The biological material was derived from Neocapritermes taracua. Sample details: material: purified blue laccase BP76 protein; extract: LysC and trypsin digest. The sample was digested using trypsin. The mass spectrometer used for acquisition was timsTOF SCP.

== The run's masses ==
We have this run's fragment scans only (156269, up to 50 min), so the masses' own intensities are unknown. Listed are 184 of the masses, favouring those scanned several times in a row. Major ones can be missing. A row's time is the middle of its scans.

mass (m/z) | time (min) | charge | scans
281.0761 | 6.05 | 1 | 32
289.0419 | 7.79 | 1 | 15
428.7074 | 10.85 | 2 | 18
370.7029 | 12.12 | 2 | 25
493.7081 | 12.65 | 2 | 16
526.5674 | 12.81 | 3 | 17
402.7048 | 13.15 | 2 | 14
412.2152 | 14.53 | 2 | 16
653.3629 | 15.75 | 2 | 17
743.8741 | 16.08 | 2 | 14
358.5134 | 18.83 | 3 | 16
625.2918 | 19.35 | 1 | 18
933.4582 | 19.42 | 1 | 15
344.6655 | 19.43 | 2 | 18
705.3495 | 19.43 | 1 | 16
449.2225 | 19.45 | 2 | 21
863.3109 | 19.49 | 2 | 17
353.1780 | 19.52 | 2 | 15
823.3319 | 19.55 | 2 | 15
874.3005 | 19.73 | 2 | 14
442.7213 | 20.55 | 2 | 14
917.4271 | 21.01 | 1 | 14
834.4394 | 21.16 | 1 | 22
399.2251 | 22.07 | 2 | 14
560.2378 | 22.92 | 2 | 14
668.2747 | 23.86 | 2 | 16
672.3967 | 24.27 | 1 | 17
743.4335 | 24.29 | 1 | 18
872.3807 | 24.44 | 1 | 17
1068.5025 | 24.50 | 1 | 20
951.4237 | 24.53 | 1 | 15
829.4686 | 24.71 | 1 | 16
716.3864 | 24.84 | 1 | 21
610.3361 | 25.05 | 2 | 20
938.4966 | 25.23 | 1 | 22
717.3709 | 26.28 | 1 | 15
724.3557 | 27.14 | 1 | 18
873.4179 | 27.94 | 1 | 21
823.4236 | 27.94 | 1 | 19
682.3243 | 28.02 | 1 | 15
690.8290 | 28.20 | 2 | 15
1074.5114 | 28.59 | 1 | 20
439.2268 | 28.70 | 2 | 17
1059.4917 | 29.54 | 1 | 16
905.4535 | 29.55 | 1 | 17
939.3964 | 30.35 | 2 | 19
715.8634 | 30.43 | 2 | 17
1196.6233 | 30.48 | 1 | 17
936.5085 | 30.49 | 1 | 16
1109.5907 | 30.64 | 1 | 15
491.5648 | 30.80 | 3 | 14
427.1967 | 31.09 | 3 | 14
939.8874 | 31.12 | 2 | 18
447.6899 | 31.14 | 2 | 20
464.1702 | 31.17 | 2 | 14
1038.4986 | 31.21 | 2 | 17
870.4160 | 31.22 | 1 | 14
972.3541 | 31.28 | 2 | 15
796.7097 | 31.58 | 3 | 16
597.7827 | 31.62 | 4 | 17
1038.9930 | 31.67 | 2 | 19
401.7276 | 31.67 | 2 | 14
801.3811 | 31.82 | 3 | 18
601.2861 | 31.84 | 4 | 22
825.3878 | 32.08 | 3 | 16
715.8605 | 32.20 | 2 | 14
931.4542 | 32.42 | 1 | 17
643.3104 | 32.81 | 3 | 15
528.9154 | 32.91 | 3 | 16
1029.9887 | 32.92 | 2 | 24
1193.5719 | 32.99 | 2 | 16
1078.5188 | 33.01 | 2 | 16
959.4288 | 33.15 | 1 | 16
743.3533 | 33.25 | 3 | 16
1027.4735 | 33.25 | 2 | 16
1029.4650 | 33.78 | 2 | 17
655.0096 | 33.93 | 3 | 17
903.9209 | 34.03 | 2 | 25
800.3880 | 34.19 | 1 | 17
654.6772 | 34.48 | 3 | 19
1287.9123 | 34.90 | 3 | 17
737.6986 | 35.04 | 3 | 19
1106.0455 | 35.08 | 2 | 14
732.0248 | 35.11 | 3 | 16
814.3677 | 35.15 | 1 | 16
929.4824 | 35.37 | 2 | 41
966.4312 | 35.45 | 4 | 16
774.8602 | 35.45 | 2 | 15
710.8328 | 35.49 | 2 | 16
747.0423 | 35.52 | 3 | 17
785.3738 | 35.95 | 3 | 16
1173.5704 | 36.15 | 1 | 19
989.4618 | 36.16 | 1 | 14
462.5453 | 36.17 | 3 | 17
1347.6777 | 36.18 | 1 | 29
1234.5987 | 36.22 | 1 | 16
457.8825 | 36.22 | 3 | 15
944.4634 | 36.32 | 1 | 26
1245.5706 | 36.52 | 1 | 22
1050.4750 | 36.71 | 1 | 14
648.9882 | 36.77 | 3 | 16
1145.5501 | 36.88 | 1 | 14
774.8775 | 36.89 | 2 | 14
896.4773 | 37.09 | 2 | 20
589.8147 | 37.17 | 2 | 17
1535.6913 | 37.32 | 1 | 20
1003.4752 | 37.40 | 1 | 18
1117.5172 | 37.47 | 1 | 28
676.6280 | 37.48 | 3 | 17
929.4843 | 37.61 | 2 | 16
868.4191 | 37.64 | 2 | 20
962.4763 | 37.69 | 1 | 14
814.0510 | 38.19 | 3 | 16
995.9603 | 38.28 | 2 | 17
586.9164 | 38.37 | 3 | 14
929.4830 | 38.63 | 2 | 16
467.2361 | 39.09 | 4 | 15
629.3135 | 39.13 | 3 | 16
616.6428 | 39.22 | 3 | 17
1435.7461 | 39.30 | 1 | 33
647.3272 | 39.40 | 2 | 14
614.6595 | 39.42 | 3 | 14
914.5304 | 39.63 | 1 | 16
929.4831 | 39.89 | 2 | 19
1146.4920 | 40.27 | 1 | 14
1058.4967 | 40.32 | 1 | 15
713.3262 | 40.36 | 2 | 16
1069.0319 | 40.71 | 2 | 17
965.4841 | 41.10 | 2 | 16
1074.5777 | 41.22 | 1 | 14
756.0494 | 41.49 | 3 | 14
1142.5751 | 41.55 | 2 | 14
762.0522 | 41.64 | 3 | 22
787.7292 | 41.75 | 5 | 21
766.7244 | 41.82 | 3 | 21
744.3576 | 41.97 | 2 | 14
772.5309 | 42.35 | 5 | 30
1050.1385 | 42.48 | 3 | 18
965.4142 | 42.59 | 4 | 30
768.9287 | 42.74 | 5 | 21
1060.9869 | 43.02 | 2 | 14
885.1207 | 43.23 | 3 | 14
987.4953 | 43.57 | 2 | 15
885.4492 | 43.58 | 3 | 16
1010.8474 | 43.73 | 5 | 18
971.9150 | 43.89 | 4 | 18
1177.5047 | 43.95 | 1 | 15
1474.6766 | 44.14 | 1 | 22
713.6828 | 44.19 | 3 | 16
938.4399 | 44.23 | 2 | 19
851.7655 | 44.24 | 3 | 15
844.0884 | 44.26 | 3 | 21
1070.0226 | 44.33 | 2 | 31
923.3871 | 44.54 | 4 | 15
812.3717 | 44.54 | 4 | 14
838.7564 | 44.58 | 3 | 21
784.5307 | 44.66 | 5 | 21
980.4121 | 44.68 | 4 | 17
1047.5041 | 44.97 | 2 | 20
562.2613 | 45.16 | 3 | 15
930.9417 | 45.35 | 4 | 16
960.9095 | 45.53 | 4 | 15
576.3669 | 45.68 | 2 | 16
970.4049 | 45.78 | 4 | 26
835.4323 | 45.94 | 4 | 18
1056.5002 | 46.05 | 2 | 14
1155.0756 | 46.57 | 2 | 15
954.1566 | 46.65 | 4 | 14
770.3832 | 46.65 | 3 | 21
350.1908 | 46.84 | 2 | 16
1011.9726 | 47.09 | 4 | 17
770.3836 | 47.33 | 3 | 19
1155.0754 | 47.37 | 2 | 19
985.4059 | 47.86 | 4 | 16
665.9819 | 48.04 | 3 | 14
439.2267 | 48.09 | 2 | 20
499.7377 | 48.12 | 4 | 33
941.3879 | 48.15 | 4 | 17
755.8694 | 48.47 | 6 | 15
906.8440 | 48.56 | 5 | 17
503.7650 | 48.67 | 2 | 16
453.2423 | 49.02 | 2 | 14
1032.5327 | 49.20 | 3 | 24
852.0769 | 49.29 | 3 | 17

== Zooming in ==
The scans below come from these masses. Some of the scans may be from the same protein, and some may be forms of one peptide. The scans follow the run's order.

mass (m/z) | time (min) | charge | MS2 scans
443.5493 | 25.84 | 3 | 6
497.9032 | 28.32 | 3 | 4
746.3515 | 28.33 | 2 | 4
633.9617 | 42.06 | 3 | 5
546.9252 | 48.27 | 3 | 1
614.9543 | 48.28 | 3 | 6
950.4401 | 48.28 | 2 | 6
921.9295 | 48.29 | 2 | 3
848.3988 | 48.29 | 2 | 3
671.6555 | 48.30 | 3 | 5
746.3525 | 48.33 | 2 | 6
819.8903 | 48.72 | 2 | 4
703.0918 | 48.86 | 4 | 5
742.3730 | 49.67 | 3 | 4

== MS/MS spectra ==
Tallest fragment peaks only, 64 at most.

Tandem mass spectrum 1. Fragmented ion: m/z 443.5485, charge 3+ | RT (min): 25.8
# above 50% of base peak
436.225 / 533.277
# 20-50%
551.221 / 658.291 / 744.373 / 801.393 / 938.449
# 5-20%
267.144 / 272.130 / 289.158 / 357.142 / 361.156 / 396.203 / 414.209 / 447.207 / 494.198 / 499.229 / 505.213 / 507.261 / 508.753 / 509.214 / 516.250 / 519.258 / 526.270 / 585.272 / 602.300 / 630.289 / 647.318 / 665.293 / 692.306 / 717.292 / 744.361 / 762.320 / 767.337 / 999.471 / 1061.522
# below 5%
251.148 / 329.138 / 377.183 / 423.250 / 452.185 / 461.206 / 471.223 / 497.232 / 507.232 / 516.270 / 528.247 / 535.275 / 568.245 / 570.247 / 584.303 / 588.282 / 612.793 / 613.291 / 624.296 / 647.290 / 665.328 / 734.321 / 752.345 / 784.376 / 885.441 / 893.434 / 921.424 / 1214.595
Peptide call: NYLHGPNPFNR
Posterior probability: 0.99
Close rivals: none close
From: Laccase BP76 (A0A0S3AND7, Neocapritermes taracua)
Peaks accounted for: 533.277: y4 | 436.225: y3 | 801.393: y7 | 938.449: y8 | 744.373: y6 | 289.158: y2 | 516.250: y4-NH3 | 647.318: y5 | 414.209: int YLH | 585.272: b5 | 447.207: b8++ | 267.144: y4++ | 665.293: b6-NH3 | 272.130: y2-NH3 | 526.270: y9++ | 630.289: y5-NH3 | 251.148: int LH | 528.247: b4 | 784.376: y7-NH3 | 1214.595: y10 | 921.424: y8-NH3 | 568.245: b5-NH3

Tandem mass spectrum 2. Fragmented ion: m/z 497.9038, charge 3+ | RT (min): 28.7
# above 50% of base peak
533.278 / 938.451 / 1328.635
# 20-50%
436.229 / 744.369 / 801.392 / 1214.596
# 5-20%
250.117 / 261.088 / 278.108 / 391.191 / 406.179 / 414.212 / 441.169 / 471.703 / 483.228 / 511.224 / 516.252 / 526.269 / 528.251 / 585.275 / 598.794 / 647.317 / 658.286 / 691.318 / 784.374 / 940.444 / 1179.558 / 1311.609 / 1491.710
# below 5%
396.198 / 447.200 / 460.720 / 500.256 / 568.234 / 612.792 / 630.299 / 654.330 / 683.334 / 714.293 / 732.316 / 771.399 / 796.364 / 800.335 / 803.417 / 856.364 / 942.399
Against scan 1, this peptide measures about 163.07 Da heavier. The peaks in common include scan 1's y3, y4, y5, y6, y7, y8, y9++ and y10. Shifted by that mass: that scan's b4 to 691.318 (b5 here).
Peptide call: YNYLHGPNPFNR
Posterior probability: 0.99
Close rivals: none close
From: Laccase BP76 (A0A0S3AND7, Neocapritermes taracua)
Peaks accounted for: 938.451: y8 | 533.278: y4 | 1328.635: y11 | 801.392: y7 | 1214.596: y10 | 744.369: y6 | 436.229: y3 | 1311.609: y11-NH3 | 278.108: b2 | 526.269: y9++ | 250.117: a2 | 647.317: y5 | 414.212: int YLH | 261.088: b2-NH3 | 516.252: y4-NH3 | 391.191: int NYL | 441.169: b3 | 471.703: b8-NH3++ | 528.251: int NYLH | 406.179: int HGPN | 784.374: y7-NH3 | 691.318: b5 | 630.299: y5-NH3 | 942.399: b8-NH3

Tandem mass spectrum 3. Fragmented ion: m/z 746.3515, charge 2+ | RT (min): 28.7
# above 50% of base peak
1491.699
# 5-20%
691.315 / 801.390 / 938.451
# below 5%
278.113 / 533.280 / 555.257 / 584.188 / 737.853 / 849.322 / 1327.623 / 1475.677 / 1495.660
The same neutral mass as scan 2, at another charge and at about the same time. Recurring here: scan 2's b2, b5, y4, y7 and y8.
Peptide call: YNYLHGPNPFNR
Posterior probability: 0.90
Close rivals: none close
From: Laccase BP76 (A0A0S3AND7, Neocapritermes taracua)
Peaks accounted for: 1491.699: p | 801.390: y7 | 938.451: y8 | 691.315: b5 | 533.280: y4 | 278.113: b2

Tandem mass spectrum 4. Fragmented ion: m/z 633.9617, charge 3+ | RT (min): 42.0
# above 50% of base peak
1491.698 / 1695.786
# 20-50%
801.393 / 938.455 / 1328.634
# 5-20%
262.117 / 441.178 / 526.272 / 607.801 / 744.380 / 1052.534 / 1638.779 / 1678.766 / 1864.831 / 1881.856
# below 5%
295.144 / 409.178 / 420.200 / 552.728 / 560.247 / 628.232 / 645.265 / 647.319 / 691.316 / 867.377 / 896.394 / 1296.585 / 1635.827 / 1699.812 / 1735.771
Against scan 2, the neutral mass is about 408.17 Da heavier. Shared peaks include scan 2's y5, y6, y7, y8, y9++ and y11.
Peptide call: GFGFYNYLHGPNPFNR
Posterior probability: 0.99
Close rivals: none close
From: Laccase BP76 (A0A0S3AND7, Neocapritermes taracua)
Peaks accounted for: 1695.786: y14 | 1491.698: y12 | 1328.634: y11 | 801.393: y7 | 938.455: y8 | 262.117: b3 | 1638.779: y13 | 1678.766: y14-NH3 | 607.801: y10++ | 526.272: y9++ | 744.380: y6 | 409.178: b4 | 647.319: y5

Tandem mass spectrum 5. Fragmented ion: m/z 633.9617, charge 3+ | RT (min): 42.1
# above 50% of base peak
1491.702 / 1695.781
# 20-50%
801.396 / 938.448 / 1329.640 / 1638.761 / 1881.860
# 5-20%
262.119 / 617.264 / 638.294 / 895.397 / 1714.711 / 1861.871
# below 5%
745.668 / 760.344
Same precursor as scan 4 and at about the same time. Recurring here: scan 4's b3, y7, y8, y12, y13 and y14.
Peptide call: GFGFYNYLHGPNPFNR
Posterior probability: 0.90
Close rivals: none close
From: Laccase BP76 (A0A0S3AND7, Neocapritermes taracua)
Peaks accounted for: 1695.781: y14 | 1491.702: y12 | 1638.761: y13 | 938.448: y8 | 801.396: y7 | 262.119: b3

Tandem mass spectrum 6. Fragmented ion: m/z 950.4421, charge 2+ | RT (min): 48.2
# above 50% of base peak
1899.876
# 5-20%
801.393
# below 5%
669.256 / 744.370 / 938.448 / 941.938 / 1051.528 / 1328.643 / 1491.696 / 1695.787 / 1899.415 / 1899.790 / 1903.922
Same neutral mass as scan 4, at another charge, but 6 min later. Shared peaks include that scan's y6, y7, y8, y11, y12 and y14.
Peptide call: GFGFYNYLHGPNPFNR
Posterior probability: 0.90
Close rivals: none close
From: Laccase BP76 (A0A0S3AND7, Neocapritermes taracua)
Peaks accounted for: 1899.876: p | 801.393: y7 | 938.448: y8 | 744.370: y6 | 1328.643: y11 | 1695.787: y14 | 1491.696: y12 | 941.938: p-NH3++ | 669.256: b6-NH3 | 1051.528: y9

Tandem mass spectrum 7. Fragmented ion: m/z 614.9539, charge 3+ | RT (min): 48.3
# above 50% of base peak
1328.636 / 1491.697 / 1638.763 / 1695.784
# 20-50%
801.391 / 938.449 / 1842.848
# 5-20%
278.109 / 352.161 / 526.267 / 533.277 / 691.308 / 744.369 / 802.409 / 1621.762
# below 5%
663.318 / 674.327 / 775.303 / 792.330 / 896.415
Against scan 4, this peptide measures about 57.02 Da lighter. Recurring here: that scan's y6, y7, y8, y9++, y11, y12, y13 and y14. Shifted by that mass: that scan's b4 to 352.161 (b3 here).
Peptide call: FGFYNYLHGPNPFNR
Posterior probability: 0.99
Close rivals: none close
From: Laccase BP76 (A0A0S3AND7, Neocapritermes taracua)
Peaks accounted for: 1491.697: y12 | 1695.784: y14 | 1638.763: y13 | 1328.636: y11 | 938.449: y8 | 801.391: y7 | 1842.848: p | 352.161: b3 | 744.369: y6 | 533.277: y4 | 278.109: int YN | 526.267: y9++ | 775.303: b6-NH3 | 792.330: b6

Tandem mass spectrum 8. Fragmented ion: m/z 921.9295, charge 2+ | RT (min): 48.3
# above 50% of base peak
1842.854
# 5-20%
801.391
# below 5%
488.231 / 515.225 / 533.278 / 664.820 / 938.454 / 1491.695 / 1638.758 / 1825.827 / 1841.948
The same neutral mass as scan 7, at another charge and at about the same time. The peaks in common include scan 7's y4, y7, y8, y12 and y13.
Peptide call: FGFYNYLHGPNPFNR
Posterior probability: 0.90
Close rivals: none close
From: Laccase BP76 (A0A0S3AND7, Neocapritermes taracua)
Peaks accounted for: 1842.854: p | 801.391: y7 | 938.454: y8 | 1491.695: y12 | 533.278: y4 | 664.820: y11++ | 1638.758: y13 | 515.225: b4

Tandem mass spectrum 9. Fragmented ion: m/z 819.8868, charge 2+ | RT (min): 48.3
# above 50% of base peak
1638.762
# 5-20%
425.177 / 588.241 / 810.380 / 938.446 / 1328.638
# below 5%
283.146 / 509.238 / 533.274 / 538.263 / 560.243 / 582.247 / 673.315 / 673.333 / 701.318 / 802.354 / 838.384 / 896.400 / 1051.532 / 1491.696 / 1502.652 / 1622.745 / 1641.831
Against scan 2, this peptide measures about 147.07 Da heavier. Recurring here: that scan's y4, y8 and y11. Shifted by that mass: that scan's b2 to 425.177 (b3 here), b3 to 588.241 (b4 here), b5 to 838.384 (b6 here).
Peptide call: FYNYLHGPNPFNR
Posterior probability: 0.99
Close rivals: none close
From: Laccase BP76 (A0A0S3AND7, Neocapritermes taracua)
Peaks accounted for: 1638.762: p | 938.446: y8 | 588.241: b4 | 425.177: b3 | 810.380: a6 | 1328.638: y11 | 838.384: b6 | 533.274: y4 | 1051.532: y9 | 560.243: a4 | 701.318: b5 | 283.146: a2 | 1491.696: y12

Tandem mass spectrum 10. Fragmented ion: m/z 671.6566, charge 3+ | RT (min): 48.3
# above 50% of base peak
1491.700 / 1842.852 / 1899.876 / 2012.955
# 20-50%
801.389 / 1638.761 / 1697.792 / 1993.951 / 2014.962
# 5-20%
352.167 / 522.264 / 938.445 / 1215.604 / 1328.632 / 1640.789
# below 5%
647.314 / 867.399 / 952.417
Relative to scan 6, this peptide measures about 113.08 Da heavier. The peaks in common include scan 6's y7, y8, y11 and y12.
Peptide call: LGFGFYNYLHGPNPFNR
Posterior probability: 0.99
Close rivals: none close
From: Laccase BP76 (A0A0S3AND7, Neocapritermes taracua)
Peaks accounted for: 2012.955: p | 1842.852: y15 | 1491.700: y12 | 1899.876: y16 | 1638.761: y13 | 801.389: y7 | 522.264: b5 | 1328.632: y11 | 938.445: y8 | 647.314: y5

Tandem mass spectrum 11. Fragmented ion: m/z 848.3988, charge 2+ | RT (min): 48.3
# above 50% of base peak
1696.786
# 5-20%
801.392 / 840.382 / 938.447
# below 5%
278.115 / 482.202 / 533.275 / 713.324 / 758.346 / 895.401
Compared with scan 9, the neutral mass is about 57.02 Da heavier. The peaks in common include that scan's y4 and y8. Moved by the same mass: scan 9's b3 to 482.202 (b4 here), b5 to 758.346 (b6 here), b6 to 895.401 (b7 here).
Peptide call: GFYNYLHGPNPFNR
Posterior probability: 0.90
Close rivals: none close
From: Laccase BP76 (A0A0S3AND7, Neocapritermes taracua)
Peaks accounted for: 801.392: y7 | 938.447: y8 | 482.202: b4 | 533.275: y4 | 758.346: b6 | 895.401: b7

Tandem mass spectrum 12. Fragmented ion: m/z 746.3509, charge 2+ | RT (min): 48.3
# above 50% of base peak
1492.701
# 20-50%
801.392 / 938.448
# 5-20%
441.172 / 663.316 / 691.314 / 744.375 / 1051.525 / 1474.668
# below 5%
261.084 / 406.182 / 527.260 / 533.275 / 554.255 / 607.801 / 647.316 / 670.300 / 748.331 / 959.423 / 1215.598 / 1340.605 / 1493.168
The same precursor as scan 3, but 20 min later. The peaks in common include that scan's b5, y4, y7 and y8.
Peptide call: YNYLHGPNPFNR
Posterior probability: 0.99
Close rivals: none close
From: Laccase BP76 (A0A0S3AND7, Neocapritermes taracua)
Peaks accounted for: 801.392: y7 | 938.448: y8 | 441.172: b3 | 691.314: b5 | 744.375: y6 | 663.316: a5 | 1051.525: y9 | 748.331: b6 | 607.801: y10++ | 554.255: b4 | 533.275: y4 | 261.084: b2-NH3 | 647.316: y5 | 959.423: b8

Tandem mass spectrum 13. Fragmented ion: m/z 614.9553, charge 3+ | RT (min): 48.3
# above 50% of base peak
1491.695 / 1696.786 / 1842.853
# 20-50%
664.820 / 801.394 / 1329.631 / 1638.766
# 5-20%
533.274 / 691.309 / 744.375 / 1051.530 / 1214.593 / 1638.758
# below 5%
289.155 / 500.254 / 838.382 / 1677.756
The same neutral mass as scan 8, in a different charge state and at about the same time. The peaks in common include that scan's y4, y7, y11++, y12 and y13.
Peptide call: FGFYNYLHGPNPFNR
Posterior probability: 0.99
Close rivals: none close
From: Laccase BP76 (A0A0S3AND7, Neocapritermes taracua)
Peaks accounted for: 1491.695: y12 | 1842.853: p | 664.820: y11++ | 1638.766: y13 | 801.394: y7 | 1214.593: y10 | 533.274: y4 | 1051.530: y9 | 744.375: y6 | 289.155: y2

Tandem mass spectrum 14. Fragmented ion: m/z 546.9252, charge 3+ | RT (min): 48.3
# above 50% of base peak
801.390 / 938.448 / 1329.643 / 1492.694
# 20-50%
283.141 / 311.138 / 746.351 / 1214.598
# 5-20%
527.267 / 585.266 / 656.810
Against scan 2, this peptide measures about 147.06 Da heavier. The peaks in common include scan 2's y7, y8 and y10.
Peptide call: FYNYLHGPNPFNR
Posterior probability: 0.90
Close rivals: none close
From: Laccase BP76 (A0A0S3AND7, Neocapritermes taracua)
Peaks accounted for: 938.448: y8 | 801.390: y7 | 746.351: y12++ | 283.141: a2 | 1214.598: y10 | 311.138: b2

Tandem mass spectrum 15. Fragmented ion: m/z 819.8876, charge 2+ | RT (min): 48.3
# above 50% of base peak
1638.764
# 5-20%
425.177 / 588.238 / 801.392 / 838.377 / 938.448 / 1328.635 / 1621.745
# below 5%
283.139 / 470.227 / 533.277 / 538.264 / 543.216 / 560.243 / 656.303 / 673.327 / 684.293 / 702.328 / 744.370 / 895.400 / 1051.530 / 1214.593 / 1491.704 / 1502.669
Same precursor as scan 9 and at about the same time. Shared peaks include that scan's b3, b4, b6, y4, y8, y9, y11 and y12.
Peptide call: FYNYLHGPNPFNR
Posterior probability: 0.99
Close rivals: none close
From: Laccase BP76 (A0A0S3AND7, Neocapritermes taracua)
Peaks accounted for: 1638.764: p | 801.392: y7 | 1328.635: y11 | 938.448: y8 | 425.177: b3 | 838.377: b6 | 588.238: b4 | 744.370: y6 | 533.277: y4 | 560.243: a4 | 283.139: a2 | 1051.530: y9 | 1214.593: y10 | 895.400: b7 | 684.293: b5-NH3 | 656.303: y11-NH3++ | 1491.704: y12

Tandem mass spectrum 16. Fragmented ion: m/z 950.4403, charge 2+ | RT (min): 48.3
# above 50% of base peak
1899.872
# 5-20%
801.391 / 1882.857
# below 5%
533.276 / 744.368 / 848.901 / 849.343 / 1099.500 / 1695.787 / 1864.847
Same neutral mass as scan 4, at another charge, but 6 min later. Shared peaks include scan 4's y6, y7 and y14.
Peptide call: GFGFYNYLHGPNPFNR
Posterior probability: 0.90
Close rivals: none close
From: Laccase BP76 (A0A0S3AND7, Neocapritermes taracua)
Peaks accounted for: 1899.872: p | 801.391: y7 | 533.276: y4 | 744.368: y6 | 1695.787: y14 | 1099.500: b9 | 849.343: b7

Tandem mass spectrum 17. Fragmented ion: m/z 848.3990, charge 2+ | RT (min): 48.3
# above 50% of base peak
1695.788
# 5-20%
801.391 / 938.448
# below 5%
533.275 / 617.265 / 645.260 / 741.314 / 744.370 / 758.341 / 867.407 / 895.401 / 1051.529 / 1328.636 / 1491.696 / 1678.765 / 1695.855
Same precursor as scan 11 and at about the same time. Shared peaks include that scan's b6, b7, y4, y7 and y8.
Peptide call: GFYNYLHGPNPFNR
Posterior probability: 0.99
Close rivals: none close
From: Laccase BP76 (A0A0S3AND7, Neocapritermes taracua)
Peaks accounted for: 1695.788: p | 801.391: y7 | 938.448: y8 | 895.401: b7 | 744.370: y6 | 1491.696: y12 | 645.260: b5 | 533.275: y4 | 758.341: b6 | 1328.636: y11 | 1051.529: y9 | 617.265: a5 | 867.407: a7 | 741.314: b6-NH3

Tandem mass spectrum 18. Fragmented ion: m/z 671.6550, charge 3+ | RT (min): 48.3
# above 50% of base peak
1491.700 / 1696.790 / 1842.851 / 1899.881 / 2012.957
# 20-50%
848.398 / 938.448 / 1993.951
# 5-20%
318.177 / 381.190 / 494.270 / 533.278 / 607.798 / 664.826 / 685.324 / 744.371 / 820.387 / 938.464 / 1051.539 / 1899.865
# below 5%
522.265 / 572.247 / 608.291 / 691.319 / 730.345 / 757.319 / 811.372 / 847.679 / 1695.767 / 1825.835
Same precursor as scan 10 and at about the same time. The peaks in common include that scan's b5, y8, y12, y15 and y16.
Peptide call: LGFGFYNYLHGPNPFNR
Posterior probability: 0.99
Close rivals: none close
From: Laccase BP76 (A0A0S3AND7, Neocapritermes taracua)
Peaks accounted for: 2012.957: p | 1842.851: y15 | 1491.700: y12 | 1899.881: y16 | 848.398: y14++ | 318.177: b3 | 494.270: a5 | 607.798: y10++ | 744.371: y6 | 664.826: y11++ | 533.278: y4 | 938.464: y8 | 685.324: b6 | 1051.539: y9 | 1825.835: y15-NH3 | 522.265: b5 | 1695.767: y14 | 811.372: y13-NH3++

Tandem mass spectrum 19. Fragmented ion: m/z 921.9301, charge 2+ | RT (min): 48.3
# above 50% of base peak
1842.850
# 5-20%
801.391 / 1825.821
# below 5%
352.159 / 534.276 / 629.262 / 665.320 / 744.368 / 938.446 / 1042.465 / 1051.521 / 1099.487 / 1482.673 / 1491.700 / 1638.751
Same precursor as scan 8 and at about the same time. The peaks in common include that scan's y7, y8, y12 and y13.
Peptide call: FGFYNYLHGPNPFNR
Posterior probability: 0.90
Close rivals: none close
From: Laccase BP76 (A0A0S3AND7, Neocapritermes taracua)
Peaks accounted for: 1842.850: p | 801.391: y7 | 938.446: y8 | 744.368: y6 | 1042.465: b8 | 352.159: b3 | 1638.751: y13 | 1051.521: y9 | 1491.700: y12 | 629.262: b5 | 1099.487: b9

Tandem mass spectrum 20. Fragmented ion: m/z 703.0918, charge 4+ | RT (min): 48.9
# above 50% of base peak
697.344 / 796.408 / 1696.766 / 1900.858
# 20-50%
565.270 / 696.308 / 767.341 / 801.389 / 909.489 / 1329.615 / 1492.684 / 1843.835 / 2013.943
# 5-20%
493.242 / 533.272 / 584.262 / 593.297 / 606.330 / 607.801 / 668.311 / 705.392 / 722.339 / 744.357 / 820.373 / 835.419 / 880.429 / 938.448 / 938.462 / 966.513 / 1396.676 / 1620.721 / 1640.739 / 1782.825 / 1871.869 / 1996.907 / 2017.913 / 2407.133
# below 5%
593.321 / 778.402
Against scan 18, this peptide measures about 796.39 Da heavier. Recurring here: scan 18's y4, y8 and y10++.
Peptide call: KPDENIVLGFGFYN[Deamidated]YLHGPNPFNR
Posterior probability: 0.98
Close rivals: none close
From: Laccase BP76 (A0A0S3AND7, Neocapritermes taracua)
Peaks accounted for: 697.344: b6 | 1696.766: y14 | 796.408: b7 | 1900.858: y16 | 2013.943: y17 | 1492.684: y12 | 801.389: y7 | 1329.615: y11 | 1843.835: y15 | 909.489: b8 | 966.513: b9 | 584.262: b5 | 820.373: y13++ | 607.801: y10++ | 1996.907: y17-NH3 | 533.272: y4 | 938.462: y8 | 778.402: b7-H2O

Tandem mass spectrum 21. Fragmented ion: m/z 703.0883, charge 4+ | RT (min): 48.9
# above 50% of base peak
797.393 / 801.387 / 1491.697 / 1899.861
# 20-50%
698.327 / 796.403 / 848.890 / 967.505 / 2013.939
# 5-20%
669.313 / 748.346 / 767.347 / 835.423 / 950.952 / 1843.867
Relative to scan 10, the neutral mass is about 796.38 Da heavier. The peaks in common include scan 10's y7, y12 and y16.
Peptide call: KPDEN[Deamidated]IVLGFGFYNYLHGPNPFNR
Posterior probability: 0.80
Close rivals: none of these [0.20]
From: Laccase BP76 (A0A0S3AND7, Neocapritermes taracua), if the peptide is right
Peaks accounted for: 797.393: b7 | 1899.861: y16 | 801.387: y7 | 1491.697: y12 | 698.327: b6 | 967.505: b9

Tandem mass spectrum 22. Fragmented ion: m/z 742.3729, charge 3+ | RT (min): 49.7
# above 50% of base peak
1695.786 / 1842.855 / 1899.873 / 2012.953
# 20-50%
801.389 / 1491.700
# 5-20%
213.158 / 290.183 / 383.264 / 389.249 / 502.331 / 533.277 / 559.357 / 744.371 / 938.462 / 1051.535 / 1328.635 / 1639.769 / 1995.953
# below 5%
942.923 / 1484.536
Compared with scan 10, this peptide measures about 212.15 Da heavier. Shared peaks include that scan's y7, y11, y12, y15 and y16.
Peptide call: IVLGFGFYNYLHGPNPFNR
Posterior probability: 0.99
Close rivals: none close
From: Laccase BP76 (A0A0S3AND7, Neocapritermes taracua)
Peaks accounted for: 1899.873: y16 | 2012.953: y17 | 1695.786: y14 | 1842.855: y15 | 1491.700: y12 | 801.389: y7 | 744.371: y6 | 213.158: b2 | 533.277: y4 | 1328.635: y11 | 383.264: b4 | 1051.535: y9 | 1995.953: y17-NH3

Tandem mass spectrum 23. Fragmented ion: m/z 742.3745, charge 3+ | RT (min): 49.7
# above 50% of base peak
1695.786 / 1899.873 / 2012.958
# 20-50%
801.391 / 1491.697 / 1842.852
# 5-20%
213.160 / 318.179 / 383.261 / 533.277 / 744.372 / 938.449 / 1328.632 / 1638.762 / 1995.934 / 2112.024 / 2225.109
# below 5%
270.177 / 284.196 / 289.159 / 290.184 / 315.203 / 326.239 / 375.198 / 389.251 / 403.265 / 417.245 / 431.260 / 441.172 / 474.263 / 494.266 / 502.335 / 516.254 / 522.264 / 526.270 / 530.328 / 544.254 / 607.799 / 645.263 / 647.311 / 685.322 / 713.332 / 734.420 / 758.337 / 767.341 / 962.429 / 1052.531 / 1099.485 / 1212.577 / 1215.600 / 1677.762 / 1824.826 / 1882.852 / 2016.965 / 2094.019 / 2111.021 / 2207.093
Same precursor as scan 22 and at about the same time. Recurring here: scan 22's y6, y7, y11, y12, y14, y15, y16 and y17.
Peptide call: IVLGFGFYNYLHGPNPFNR
Posterior probability: 0.99
Close rivals: none close
From: Laccase BP76 (A0A0S3AND7, Neocapritermes taracua)
Peaks accounted for: 2012.958: y17 | 1899.873: y16 | 1695.786: y14 | 1842.852: y15 | 801.391: y7 | 1491.697: y12 | 938.449: y8 | 1638.762: y13 | 2225.109: p | 1328.632: y11 | 1995.934: y17-NH3 | 744.372: y6 | 2112.024: y18 | 533.277: y4 | 318.179: int LGF | 213.160: b2 | 383.261: b4 | 326.239: b3 | 502.335: a5 | 1882.852: y16-NH3 | 417.245: int VLGF | 530.328: b5 | 607.799: y10++ | 526.270: y9++ | 270.177: int VLG | 375.198: int LGFG | 734.420: b7 | 289.159: y2 | 516.254: y4-NH3 | 441.172: int YNY

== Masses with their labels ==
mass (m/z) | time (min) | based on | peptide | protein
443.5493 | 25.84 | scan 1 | NYLHGPNPFNR | Laccase BP76 (A0A0S3AND7)
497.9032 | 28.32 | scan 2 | YNYLHGPNPFNR | Laccase BP76 (A0A0S3AND7)
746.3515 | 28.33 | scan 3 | YNYLHGPNPFNR | Laccase BP76 (A0A0S3AND7)
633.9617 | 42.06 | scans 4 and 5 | GFGFYNYLHGPNPFNR | Laccase BP76 (A0A0S3AND7)
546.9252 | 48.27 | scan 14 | FYNYLHGPNPFNR | Laccase BP76 (A0A0S3AND7)
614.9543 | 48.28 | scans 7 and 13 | FGFYNYLHGPNPFNR | Laccase BP76 (A0A0S3AND7)
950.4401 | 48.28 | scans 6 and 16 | GFGFYNYLHGPNPFNR | Laccase BP76 (A0A0S3AND7)
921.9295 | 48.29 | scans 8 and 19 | FGFYNYLHGPNPFNR | Laccase BP76 (A0A0S3AND7)
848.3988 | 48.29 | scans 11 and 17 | GFYNYLHGPNPFNR | Laccase BP76 (A0A0S3AND7)
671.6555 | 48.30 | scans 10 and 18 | LGFGFYNYLHGPNPFNR | Laccase BP76 (A0A0S3AND7)
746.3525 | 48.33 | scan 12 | YNYLHGPNPFNR | Laccase BP76 (A0A0S3AND7)
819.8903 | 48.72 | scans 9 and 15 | FYNYLHGPNPFNR | Laccase BP76 (A0A0S3AND7)
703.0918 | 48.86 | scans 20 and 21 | KPDENIVLGFGFYN[Deamidated]YLHGPNPFNR | Laccase BP76 (A0A0S3AND7)
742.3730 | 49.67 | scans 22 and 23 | IVLGFGFYNYLHGPNPFNR | Laccase BP76 (A0A0S3AND7)

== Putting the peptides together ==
- Scans 1, 2, 3, 4, 5, 6, 7, 8, 9, 10, 11, 12, 13, 14, 15, 16, 17, 18, 19, 20, 22 and 23: 9 peptides of Laccase BP76 (A0A0S3AND7, Neocapritermes taracua). These scans cover residues 427-450 of its 657 residues. Scan 21 may belong here too.